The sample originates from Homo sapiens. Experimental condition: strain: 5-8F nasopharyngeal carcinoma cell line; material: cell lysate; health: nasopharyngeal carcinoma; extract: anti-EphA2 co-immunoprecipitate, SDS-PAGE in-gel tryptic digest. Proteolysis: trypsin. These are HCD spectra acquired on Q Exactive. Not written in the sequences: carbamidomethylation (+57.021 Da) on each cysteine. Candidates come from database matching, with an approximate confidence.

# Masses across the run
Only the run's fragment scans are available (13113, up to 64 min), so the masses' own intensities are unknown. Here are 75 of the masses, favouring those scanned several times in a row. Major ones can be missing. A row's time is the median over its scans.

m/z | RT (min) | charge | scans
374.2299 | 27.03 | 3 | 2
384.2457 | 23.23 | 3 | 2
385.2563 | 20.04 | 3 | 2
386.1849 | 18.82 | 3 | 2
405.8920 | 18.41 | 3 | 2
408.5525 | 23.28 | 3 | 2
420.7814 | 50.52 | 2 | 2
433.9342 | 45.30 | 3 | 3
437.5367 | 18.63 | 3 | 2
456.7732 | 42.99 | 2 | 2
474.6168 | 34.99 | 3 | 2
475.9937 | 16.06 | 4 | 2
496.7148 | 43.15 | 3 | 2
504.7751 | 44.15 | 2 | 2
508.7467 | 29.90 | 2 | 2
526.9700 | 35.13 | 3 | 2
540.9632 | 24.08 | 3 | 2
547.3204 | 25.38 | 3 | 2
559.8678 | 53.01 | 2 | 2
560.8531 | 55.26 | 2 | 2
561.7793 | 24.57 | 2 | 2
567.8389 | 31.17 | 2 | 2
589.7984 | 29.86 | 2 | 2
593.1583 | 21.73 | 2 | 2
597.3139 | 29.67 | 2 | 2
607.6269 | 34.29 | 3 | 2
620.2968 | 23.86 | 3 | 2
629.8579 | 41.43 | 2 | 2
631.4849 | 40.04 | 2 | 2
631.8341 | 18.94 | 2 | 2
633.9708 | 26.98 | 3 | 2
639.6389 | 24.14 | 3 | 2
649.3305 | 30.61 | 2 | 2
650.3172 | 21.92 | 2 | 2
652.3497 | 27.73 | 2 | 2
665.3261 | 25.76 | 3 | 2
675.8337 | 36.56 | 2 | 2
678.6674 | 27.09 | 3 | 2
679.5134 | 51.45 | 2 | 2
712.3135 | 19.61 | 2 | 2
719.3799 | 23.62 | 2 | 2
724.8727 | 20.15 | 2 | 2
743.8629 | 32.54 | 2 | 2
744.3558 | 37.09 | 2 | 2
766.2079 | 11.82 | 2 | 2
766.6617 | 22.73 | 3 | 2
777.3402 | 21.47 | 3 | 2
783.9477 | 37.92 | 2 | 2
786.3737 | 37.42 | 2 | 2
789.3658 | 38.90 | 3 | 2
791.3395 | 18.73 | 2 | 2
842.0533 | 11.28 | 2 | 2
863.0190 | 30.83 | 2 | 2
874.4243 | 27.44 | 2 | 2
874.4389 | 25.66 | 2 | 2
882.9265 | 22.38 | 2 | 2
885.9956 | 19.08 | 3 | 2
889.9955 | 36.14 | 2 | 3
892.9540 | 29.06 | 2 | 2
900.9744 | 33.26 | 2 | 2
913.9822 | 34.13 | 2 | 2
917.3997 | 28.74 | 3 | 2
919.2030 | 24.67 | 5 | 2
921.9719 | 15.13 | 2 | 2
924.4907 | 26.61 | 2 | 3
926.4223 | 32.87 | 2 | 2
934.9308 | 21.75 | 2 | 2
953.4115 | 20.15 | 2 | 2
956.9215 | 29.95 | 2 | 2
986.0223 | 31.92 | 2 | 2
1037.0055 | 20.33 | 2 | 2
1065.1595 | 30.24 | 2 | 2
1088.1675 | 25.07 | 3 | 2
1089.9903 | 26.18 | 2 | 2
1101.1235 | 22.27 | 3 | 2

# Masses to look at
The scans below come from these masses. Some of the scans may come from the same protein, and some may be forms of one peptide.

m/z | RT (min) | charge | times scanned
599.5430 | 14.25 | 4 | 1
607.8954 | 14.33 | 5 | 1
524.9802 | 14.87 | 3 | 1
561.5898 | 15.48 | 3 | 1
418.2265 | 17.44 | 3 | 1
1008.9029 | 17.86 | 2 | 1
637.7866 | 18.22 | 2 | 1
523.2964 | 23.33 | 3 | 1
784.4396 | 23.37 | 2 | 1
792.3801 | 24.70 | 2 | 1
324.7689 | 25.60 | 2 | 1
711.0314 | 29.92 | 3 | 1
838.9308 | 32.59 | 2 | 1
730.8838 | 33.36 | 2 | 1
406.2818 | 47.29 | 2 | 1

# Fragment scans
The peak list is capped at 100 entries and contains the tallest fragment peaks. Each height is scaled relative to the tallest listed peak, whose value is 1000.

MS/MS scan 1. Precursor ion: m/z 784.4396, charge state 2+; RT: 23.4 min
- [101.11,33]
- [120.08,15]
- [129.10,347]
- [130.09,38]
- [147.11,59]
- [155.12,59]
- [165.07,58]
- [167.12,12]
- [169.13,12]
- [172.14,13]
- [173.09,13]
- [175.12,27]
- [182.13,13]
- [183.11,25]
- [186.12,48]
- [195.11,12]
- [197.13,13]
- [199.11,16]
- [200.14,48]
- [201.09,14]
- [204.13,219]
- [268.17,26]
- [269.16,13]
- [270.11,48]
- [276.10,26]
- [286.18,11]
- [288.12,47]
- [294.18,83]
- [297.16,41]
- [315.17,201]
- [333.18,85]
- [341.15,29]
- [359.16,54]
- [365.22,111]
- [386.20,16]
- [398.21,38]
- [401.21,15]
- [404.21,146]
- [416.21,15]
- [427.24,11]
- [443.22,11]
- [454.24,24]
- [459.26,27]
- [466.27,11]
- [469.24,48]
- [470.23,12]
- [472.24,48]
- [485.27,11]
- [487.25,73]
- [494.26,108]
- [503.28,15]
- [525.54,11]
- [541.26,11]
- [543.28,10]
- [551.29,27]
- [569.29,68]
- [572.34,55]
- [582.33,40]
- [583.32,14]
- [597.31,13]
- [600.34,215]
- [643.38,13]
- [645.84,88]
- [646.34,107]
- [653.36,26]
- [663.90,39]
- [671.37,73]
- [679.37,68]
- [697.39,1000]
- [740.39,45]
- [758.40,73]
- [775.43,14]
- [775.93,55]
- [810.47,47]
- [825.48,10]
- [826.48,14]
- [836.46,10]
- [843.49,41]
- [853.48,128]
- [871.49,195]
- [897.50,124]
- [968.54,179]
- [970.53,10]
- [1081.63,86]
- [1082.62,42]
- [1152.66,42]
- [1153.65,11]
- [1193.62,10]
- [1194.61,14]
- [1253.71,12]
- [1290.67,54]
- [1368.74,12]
What each peak is:
697.39	y7
129.10	y1-H2O
204.13	y2
600.34	b6
315.17	b3
871.49	b9
968.54	b10
404.21	y4
853.48	b9-H2O
897.50	y9
365.22	int PPVA
494.26	int PPVAE
1081.63	y11
333.18	y3
294.18	int PPV
671.37	b7
487.25	b5
758.40	b8
679.37	y7-H2O
147.11	y1
572.34	a6
359.16	int ADTA
469.24	b5-H2O
200.14	b2
186.12	y2-H2O
270.11	int ADT-H2O
810.47	y8
288.12	int ADT
740.39	b8-H2O
1152.66	y12
297.16	b3-H2O
582.33	b6-H2O
398.21	b4-H2O
130.09	y1-NH3
101.11	a1
551.29	int PPVAEG
459.26	a5
653.36	b7-H2O
268.17	int PVA
183.11	b2-NH3
386.20	y4-H2O
416.21	b4
503.28	y5
775.43	precursor-H2O(2+)
201.09	int AE
643.38	a7
172.14	a2
173.09	int TA
197.13	int PV
182.13	b2-H2O
167.12	int PP-CO
169.13	int PV-CO
195.11	int PP
1368.74	y14
1253.71	y13
485.27	y5-H2O
427.24	b9-H2O(2+)
286.18	int TAL
Sequence: KADTALASIPPVAEGK
How sure: 99%
Other possibilities: none found

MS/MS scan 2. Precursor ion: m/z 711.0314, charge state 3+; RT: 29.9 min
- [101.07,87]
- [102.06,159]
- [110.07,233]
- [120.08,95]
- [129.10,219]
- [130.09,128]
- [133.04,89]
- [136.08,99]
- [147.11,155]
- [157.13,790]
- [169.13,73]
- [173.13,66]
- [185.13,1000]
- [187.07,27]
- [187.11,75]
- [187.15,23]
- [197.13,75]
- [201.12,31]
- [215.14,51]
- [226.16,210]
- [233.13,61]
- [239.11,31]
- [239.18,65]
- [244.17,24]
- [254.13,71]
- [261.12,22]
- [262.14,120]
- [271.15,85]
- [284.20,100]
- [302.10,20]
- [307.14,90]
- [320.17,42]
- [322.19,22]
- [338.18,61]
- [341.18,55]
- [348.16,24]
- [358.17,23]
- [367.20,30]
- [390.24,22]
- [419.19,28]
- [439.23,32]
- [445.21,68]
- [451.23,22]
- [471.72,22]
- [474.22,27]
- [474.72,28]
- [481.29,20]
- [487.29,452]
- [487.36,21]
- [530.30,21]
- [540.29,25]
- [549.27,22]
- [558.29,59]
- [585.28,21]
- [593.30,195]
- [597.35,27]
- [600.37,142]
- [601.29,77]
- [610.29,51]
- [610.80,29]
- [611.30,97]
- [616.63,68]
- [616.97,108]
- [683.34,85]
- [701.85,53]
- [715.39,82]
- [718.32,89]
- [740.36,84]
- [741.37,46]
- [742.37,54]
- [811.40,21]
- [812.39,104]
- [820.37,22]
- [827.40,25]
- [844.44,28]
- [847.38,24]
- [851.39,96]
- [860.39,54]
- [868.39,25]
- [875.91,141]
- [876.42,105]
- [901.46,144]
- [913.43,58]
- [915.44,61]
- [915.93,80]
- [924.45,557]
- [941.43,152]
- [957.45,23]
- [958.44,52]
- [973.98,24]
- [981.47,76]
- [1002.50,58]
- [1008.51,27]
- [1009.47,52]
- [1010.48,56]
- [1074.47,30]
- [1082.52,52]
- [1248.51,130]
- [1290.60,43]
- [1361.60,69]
What each peak is:
185.13	b2
157.13	a2
924.45	y16(2+)
487.29	y4
129.10	y1-H2O
226.16	int PK
102.06	imm(E)
147.11	y1
901.46	y8
600.37	y5
130.09	y1-NH3
262.14	y2
616.97	y16(3+) iso1
284.20	b3
136.08	imm(Y)
133.04	imm(C(cam))
718.32	int PPYSLC
101.07	imm(Q)
715.39	y6
915.93	y16-NH3(2+)
197.13	int VP
187.11	y3-NH3(2+)
169.13	int VP-CO
616.63	y16(3+)
445.21	int PPYS
173.13	int SL-CO
233.13	int PY-CO
915.44	y16-H2O(2+)
558.29	int PPYSL
341.18	int PKD
1290.60	y11
201.12	int SL
844.44	y7
187.07	int GE
827.40	y14(2+)
973.98	y17(2+)
348.16	int PYS
358.17	int PPY
261.12	int PY
390.24	y3
302.10	int GED
Sequence: AIVPPYSLCQTGEDLPKDK
How sure: 99%
Other possibilities: none found

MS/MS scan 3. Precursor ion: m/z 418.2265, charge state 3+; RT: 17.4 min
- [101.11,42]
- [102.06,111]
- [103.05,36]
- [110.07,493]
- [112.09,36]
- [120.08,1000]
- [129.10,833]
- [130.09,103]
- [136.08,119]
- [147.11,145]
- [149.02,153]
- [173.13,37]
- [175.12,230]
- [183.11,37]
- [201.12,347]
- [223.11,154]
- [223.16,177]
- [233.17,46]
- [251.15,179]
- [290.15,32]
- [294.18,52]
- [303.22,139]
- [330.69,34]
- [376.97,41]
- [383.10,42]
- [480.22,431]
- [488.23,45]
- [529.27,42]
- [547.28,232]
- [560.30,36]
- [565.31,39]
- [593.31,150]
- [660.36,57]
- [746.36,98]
What each peak is:
129.10	y1-H2O
110.07	imm(H)
480.22	b4
547.28	y4
251.15	b2
223.16	a2
593.31	b5
147.11	y1
303.22	y2
102.06	imm(E)
130.09	y1-NH3
529.27	y4-H2O
101.11	imm(K)
565.31	a5
112.09	imm(R-NH3)
330.69	y5(2+)
Sequence: HLNDLLEDRK
How sure: 99%
Other possibilities: none found

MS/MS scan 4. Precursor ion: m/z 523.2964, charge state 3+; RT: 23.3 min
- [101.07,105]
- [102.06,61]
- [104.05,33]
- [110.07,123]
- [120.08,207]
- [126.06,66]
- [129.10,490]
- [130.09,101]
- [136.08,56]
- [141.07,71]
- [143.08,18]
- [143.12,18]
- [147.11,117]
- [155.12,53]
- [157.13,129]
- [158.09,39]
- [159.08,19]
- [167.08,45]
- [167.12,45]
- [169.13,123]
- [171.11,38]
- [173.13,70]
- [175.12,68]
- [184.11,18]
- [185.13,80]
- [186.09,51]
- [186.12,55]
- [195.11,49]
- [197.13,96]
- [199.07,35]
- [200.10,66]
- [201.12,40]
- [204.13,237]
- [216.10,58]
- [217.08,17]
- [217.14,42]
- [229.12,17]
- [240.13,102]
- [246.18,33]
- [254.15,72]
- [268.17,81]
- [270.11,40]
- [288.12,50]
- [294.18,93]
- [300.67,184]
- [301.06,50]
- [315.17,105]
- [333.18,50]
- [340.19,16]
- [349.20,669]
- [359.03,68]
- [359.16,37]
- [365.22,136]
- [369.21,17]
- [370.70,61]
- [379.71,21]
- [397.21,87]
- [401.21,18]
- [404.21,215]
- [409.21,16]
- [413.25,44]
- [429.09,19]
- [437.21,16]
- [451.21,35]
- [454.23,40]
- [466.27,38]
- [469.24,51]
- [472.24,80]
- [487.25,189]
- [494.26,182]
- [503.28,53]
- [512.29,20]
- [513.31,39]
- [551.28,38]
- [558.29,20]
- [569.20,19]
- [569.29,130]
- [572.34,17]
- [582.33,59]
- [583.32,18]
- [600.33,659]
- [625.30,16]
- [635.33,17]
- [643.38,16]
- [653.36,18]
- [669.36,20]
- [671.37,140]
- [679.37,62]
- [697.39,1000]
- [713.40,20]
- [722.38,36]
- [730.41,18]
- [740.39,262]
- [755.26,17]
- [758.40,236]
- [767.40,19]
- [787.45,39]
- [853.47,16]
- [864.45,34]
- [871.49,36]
The same neutral mass as scan 1, at another charge and at about the same time. The peaks in common include scan 1's b8, b9, y1, y2, y3, y4, y5 and y7.
What each peak is:
697.39	y7
349.20	y7(2+)
600.33	b6
129.10	y1-H2O
740.39	b8-H2O
204.13	y2
758.40	b8
404.21	y4
487.25	b5
300.67	b6(2+)
494.26	int PPVAE
671.37	b7
365.22	int PPVA
157.13	int AL-CO
169.13	int PV-CO
147.11	y1
315.17	b3
130.09	y1-NH3
197.13	int PV
294.18	int PPV
397.21	int PVAE
268.17	int PVA
185.13	int AL
141.07	int AS-H2O
173.13	int SI-CO
370.70	b8-H2O(2+)
102.06	imm(E)
582.33	b6-H2O
186.12	y2-H2O
503.28	y5
469.24	b5-H2O
333.18	y3
288.12	int ADT
195.11	int PP
167.12	int PP-CO
201.12	int SI
454.23	int PVAEG
270.11	int ADT-H2O
171.11	int VA
551.28	int PPVAEG
359.16	int ADTA
871.49	b9
199.07	int DT-H2O
379.71	b8(2+)
159.08	int AS
730.41	a8
401.21	int DTAL
653.36	b7-H2O
143.12	int VA-CO
217.08	int DT
572.34	a6
369.21	int ASIP
340.19	y7-H2O(2+)
853.47	b9-H2O
643.38	a7
Sequence: KADTALASIPPVAEGK
How sure: 99%
Other possibilities: none found

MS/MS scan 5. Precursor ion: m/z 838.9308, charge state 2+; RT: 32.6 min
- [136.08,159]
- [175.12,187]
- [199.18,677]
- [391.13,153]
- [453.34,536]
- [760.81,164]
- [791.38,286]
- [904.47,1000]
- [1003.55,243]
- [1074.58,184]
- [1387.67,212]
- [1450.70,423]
What each peak is:
904.47	y8
199.18	a2
1450.70	y14
791.38	y7
1003.55	y9
175.12	y1
1074.58	y10
391.13	int GDM(+15.99)A
Sequence: IIGGDM(+15.99)AVLSEAELSR
How sure: 90%
Other possibilities: none found

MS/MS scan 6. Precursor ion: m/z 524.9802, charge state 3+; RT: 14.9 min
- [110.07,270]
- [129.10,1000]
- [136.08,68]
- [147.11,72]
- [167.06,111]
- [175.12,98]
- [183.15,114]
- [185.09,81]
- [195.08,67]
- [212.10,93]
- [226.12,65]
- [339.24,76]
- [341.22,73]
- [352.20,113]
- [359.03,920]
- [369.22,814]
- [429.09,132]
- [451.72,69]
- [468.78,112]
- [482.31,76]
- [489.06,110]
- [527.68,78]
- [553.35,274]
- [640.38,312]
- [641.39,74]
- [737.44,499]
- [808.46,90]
What each peak is:
369.22	y3
737.44	y7
640.38	y6
553.35	y5
352.20	y3-NH3
468.78	y9(2+)
175.12	y1
212.10	b2
808.46	y8
185.09	int PS
339.24	int KPI
482.31	y4
195.08	b2-NH3
Sequence: NPSKPIKAPSALPPR
How sure: 99%
Other possibilities: none found

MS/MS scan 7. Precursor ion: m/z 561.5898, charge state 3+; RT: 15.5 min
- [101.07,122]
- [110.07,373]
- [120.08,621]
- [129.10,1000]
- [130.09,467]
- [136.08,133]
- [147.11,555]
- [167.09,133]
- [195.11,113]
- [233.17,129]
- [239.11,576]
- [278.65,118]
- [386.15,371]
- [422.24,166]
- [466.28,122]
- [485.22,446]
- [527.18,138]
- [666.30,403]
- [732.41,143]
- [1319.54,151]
What each peak is:
129.10	y1-H2O
120.08	imm(F)
239.11	b2
147.11	y1
130.09	y1-NH3
485.22	b4
666.30	y5
110.07	imm(H)
386.15	b3
422.24	y3
101.07	imm(Q)
Sequence: THM(+15.99)VVANTM(+15.99)EDFQK
How sure: 90%
Other possibilities: none found

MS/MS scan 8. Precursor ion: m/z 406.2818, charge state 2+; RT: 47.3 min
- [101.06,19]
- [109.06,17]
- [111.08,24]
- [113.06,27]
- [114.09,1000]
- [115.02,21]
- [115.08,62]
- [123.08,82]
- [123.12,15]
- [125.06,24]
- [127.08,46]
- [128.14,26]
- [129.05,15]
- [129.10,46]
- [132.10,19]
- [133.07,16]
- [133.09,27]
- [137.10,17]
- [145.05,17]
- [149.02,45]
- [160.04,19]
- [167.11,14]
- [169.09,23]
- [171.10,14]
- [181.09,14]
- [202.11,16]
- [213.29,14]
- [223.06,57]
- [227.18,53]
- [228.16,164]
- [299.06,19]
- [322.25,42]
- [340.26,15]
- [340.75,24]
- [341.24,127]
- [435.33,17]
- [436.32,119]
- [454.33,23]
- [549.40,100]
What each peak is: nothing assigned
Sequence: unknown

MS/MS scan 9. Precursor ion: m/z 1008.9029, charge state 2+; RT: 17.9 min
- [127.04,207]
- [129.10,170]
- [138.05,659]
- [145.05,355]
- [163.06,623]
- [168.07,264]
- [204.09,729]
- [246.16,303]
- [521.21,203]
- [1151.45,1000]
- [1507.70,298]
What each peak is:
1151.45	y10
246.16	y2
521.21	y4
Sequence: M(+15.99)SM(+15.99)QELNPETSTDCDAR
How sure: 60%
Other possibilities: none found

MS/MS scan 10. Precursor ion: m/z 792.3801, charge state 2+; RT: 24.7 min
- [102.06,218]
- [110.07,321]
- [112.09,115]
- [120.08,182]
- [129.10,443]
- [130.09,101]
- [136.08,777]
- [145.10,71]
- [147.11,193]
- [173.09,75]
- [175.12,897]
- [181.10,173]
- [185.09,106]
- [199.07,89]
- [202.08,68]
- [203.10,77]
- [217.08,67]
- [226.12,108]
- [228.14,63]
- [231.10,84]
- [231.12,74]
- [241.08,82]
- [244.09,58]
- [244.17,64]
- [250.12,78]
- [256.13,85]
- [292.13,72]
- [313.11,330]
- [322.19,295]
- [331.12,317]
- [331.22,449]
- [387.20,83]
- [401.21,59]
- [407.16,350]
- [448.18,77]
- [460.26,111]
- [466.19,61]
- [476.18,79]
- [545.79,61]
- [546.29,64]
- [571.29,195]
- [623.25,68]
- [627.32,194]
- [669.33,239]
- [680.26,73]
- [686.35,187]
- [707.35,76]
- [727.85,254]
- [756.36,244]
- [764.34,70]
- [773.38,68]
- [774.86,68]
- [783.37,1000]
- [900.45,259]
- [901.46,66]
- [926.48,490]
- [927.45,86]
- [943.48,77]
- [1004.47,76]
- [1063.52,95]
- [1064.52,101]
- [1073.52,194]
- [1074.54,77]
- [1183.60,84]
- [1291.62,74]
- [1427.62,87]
What each peak is:
783.37	precursor-H2O(2+)
175.12	y1
136.08	imm(Y)
926.48	y8-NH3
331.22	y2
313.11	b3-H2O
331.12	b3
727.85	y12(2+)
756.36	y6-NH3
669.33	y5-NH3
102.06	a1
571.29	y4-H2O
627.32	y10(2+)
1073.52	y9-NH3
686.35	y5
120.08	imm(F)
112.09	imm(R-NH3)
460.26	y3
185.09	int SP
199.07	b2-H2O
387.20	y6(2+)
476.18	b4-H2O
943.48	y8
680.26	b6-H2O
773.38	y6
202.08	int SN
623.25	b5-H2O
217.08	b2
546.29	y9(2+) iso1
545.79	y9(2+)
Sequence: ESNYFGLSPEERR
How sure: 99%
Other possibilities: none found

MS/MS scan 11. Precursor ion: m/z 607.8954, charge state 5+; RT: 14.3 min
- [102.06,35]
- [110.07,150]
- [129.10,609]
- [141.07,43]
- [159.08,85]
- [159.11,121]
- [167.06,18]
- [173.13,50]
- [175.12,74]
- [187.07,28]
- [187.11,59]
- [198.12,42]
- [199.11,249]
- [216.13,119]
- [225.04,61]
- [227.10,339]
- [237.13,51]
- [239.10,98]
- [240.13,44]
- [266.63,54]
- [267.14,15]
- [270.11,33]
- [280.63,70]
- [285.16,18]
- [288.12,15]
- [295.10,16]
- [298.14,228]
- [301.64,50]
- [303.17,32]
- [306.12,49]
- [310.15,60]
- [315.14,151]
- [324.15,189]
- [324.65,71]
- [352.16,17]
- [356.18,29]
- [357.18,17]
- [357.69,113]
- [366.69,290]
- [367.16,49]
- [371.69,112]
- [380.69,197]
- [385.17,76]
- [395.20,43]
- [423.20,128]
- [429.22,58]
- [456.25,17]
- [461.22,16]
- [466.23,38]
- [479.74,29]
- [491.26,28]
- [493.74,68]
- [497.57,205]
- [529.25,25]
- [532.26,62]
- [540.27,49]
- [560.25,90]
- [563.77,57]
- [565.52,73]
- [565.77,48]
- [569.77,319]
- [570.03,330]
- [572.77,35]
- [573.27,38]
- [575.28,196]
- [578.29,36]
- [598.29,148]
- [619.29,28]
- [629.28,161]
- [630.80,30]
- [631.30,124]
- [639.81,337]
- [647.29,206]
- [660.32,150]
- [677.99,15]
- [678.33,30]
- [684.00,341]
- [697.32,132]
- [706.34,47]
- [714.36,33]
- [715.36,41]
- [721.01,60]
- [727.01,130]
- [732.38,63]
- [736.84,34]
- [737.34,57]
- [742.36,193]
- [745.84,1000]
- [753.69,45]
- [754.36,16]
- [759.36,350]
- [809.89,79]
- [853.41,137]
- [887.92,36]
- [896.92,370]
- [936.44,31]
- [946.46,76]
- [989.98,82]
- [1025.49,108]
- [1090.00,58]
What each peak is:
745.84	y13(2+)
896.92	y16(2+)
759.36	y21(3+)
684.00	y19(3+)
227.10	int PE
639.81	y11(2+)
199.11	int PE-CO
298.14	int PEA
647.29	b6
497.57	y13(3+)
380.69	b7(2+)
575.28	y10(2+)
742.36	b7-H2O
629.28	b6-H2O
315.14	b6-H2O(2+)
110.07	imm(H)
660.32	y18(3+)
598.29	y16(3+)
853.41	y15(2+)
697.32	y12(2+)
727.01	y20(3+)
423.20	b4
631.30	y17(3+)
159.11	int SV-CO
216.13	int SK
371.69	b7-H2O(2+)
1025.49	y19(2+)
560.25	b5
159.08	a2
989.98	y18(2+)
809.89	y14(2+)
385.17	int PEAS
946.46	y17(2+)
175.12	y1
280.63	b5(2+)
493.74	b9(2+)
532.26	a5
187.11	int SV
1090.00	y20(2+)
429.22	b8(2+)
563.77	b11-H2O(2+)
737.34	y13-NH3(2+)
237.13	int HV
540.27	y14(3+)
306.12	b3-H2O
706.34	y6
395.20	a4
198.12	int SK-H2O
573.27	b11(2+) iso1
578.29	y5
887.92	y16-H2O(2+)
572.77	b11(2+)
102.06	imm(E)
736.84	y13-H2O(2+)
270.11	int EAS-H2O
303.17	int SSK
936.44	y8
630.80	y11-H2O(2+)
187.07	b2
491.26	y4
619.29	a6
529.25	b10(2+)
285.16	int SSK-H2O
288.12	int EAS
Sequence: GEHVHSLPEASVSSKPDEGRTEQSSQTR
How sure: 99%
Other possibilities: none found

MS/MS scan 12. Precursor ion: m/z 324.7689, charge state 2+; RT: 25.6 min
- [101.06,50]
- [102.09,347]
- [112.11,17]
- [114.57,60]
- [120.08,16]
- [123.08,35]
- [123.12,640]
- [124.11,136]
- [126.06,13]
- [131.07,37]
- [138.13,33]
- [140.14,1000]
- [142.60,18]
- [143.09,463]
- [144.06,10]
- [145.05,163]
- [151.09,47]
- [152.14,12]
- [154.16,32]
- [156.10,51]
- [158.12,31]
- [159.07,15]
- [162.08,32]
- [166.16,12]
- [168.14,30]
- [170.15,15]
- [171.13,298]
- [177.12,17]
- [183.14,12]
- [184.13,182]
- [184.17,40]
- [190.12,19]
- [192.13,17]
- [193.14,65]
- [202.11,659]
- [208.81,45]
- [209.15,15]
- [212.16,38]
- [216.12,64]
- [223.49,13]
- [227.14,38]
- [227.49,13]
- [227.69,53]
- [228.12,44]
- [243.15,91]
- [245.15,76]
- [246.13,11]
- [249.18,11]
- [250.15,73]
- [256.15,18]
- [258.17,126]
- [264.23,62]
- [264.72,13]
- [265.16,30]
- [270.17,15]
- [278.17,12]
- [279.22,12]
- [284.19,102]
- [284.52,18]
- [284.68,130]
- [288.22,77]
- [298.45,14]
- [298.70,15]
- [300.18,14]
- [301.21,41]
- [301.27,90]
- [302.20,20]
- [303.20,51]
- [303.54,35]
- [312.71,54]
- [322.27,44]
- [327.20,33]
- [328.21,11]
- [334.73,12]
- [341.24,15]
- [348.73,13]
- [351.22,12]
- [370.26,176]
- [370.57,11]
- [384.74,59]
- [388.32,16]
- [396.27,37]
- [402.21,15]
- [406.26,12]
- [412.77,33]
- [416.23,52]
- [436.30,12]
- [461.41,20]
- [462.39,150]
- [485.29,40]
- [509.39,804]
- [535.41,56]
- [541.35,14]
What each peak is: nothing assigned
Sequence: no confident match

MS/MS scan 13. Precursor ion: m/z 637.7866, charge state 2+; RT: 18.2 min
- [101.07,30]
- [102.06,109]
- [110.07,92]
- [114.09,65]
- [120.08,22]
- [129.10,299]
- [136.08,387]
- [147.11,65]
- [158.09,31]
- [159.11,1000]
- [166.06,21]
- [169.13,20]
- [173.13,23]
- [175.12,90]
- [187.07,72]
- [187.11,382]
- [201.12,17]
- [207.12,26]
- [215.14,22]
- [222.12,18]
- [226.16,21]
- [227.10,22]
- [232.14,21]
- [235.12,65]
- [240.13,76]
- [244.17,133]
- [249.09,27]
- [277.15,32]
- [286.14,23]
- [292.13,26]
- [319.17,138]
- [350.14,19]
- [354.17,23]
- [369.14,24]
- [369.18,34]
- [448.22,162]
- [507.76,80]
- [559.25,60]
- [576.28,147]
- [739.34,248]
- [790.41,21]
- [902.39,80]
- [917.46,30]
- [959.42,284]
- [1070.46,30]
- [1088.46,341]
What each peak is:
159.11	a2
136.08	imm(Y)
187.11	b2
1088.46	y9
959.42	y8
739.34	y6
448.22	y4
576.28	y5
319.17	y3
102.06	imm(E)
175.12	y1
902.39	y7
187.07	int EG
559.25	y5-NH3
158.09	y1-NH3
101.07	imm(Q)
1070.46	y9-H2O
292.13	int YQ
286.14	int VEG
232.14	y2
350.14	int EGY
Sequence: SVEGYYQESGR
How sure: 99%
Other possibilities: none found

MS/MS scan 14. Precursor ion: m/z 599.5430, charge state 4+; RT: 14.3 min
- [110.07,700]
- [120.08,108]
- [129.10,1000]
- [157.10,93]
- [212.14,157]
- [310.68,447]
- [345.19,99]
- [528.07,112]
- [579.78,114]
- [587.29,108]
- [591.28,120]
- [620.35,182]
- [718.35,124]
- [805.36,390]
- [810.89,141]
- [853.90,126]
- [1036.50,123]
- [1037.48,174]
What each peak is:
129.10	y1-H2O
110.07	imm(H)
310.68	y5(2+)
620.35	y5
212.14	b2-CH4SO
853.90	y15(2+)
718.35	y6-NH3
1036.50	y9
587.29	y10(2+)
120.08	imm(F)
345.19	b6(2+)
Sequence: M(+15.99)KKPSTSGQNFHSDVDYRGPK
How sure: 60%
Other possibilities: none found

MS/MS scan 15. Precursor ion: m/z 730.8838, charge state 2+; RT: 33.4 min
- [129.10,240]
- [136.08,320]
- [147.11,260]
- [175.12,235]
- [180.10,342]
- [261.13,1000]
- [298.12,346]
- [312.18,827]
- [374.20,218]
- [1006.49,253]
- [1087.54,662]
What each peak is:
312.18	y2
175.12	y1
Sequence: KCFVFDRPVHR
How sure: 25%
Other possibilities: M(+15.99)LISAASPDIRDR, 15%
More than one peptide fits the precursor and some of the fragments.

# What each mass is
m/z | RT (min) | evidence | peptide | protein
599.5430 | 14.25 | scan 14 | M(+15.99)KKPSTSGQNFHSDVDYRGPK (uncertain) | OTUD4, if the peptide is right
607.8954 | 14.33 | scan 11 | GEHVHSLPEASVSSKPDEGRTEQSSQTR | OTUD4
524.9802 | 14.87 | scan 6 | NPSKPIKAPSALPPR | OTUD4
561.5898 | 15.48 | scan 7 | THM(+15.99)VVANTM(+15.99)EDFQK | EPRS1
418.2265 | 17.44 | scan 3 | HLNDLLEDRK | KIF4A (or a close relative)
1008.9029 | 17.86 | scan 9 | M(+15.99)SM(+15.99)QELNPETSTDCDAR (uncertain) | BLM, if the peptide is right
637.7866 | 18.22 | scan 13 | SVEGYYQESGR | BLM
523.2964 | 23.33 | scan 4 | KADTALASIPPVAEGK | OTUD4
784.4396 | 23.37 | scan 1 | KADTALASIPPVAEGK | OTUD4
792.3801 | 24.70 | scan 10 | ESNYFGLSPEERR | OTUD4
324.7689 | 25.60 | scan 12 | unassigned | -
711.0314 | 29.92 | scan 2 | AIVPPYSLCQTGEDLPKDK | OTUD4
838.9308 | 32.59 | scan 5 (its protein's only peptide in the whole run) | IIGGDM(+15.99)AVLSEAELSR | PAPLN (rests on one peptide)
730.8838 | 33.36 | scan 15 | KCFVFDRPVHR (only a guess) | -
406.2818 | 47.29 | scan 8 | unassigned | -

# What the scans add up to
- Scans 1, 2, 4, 6, 10 and 11: 5 peptides of OTU domain-containing protein 4 (OTUD4, Q01804). These scans cover residues 366-380, 436-448, 678-696 and 917-960 of its 1114 residues. Scan 14 may belong here too.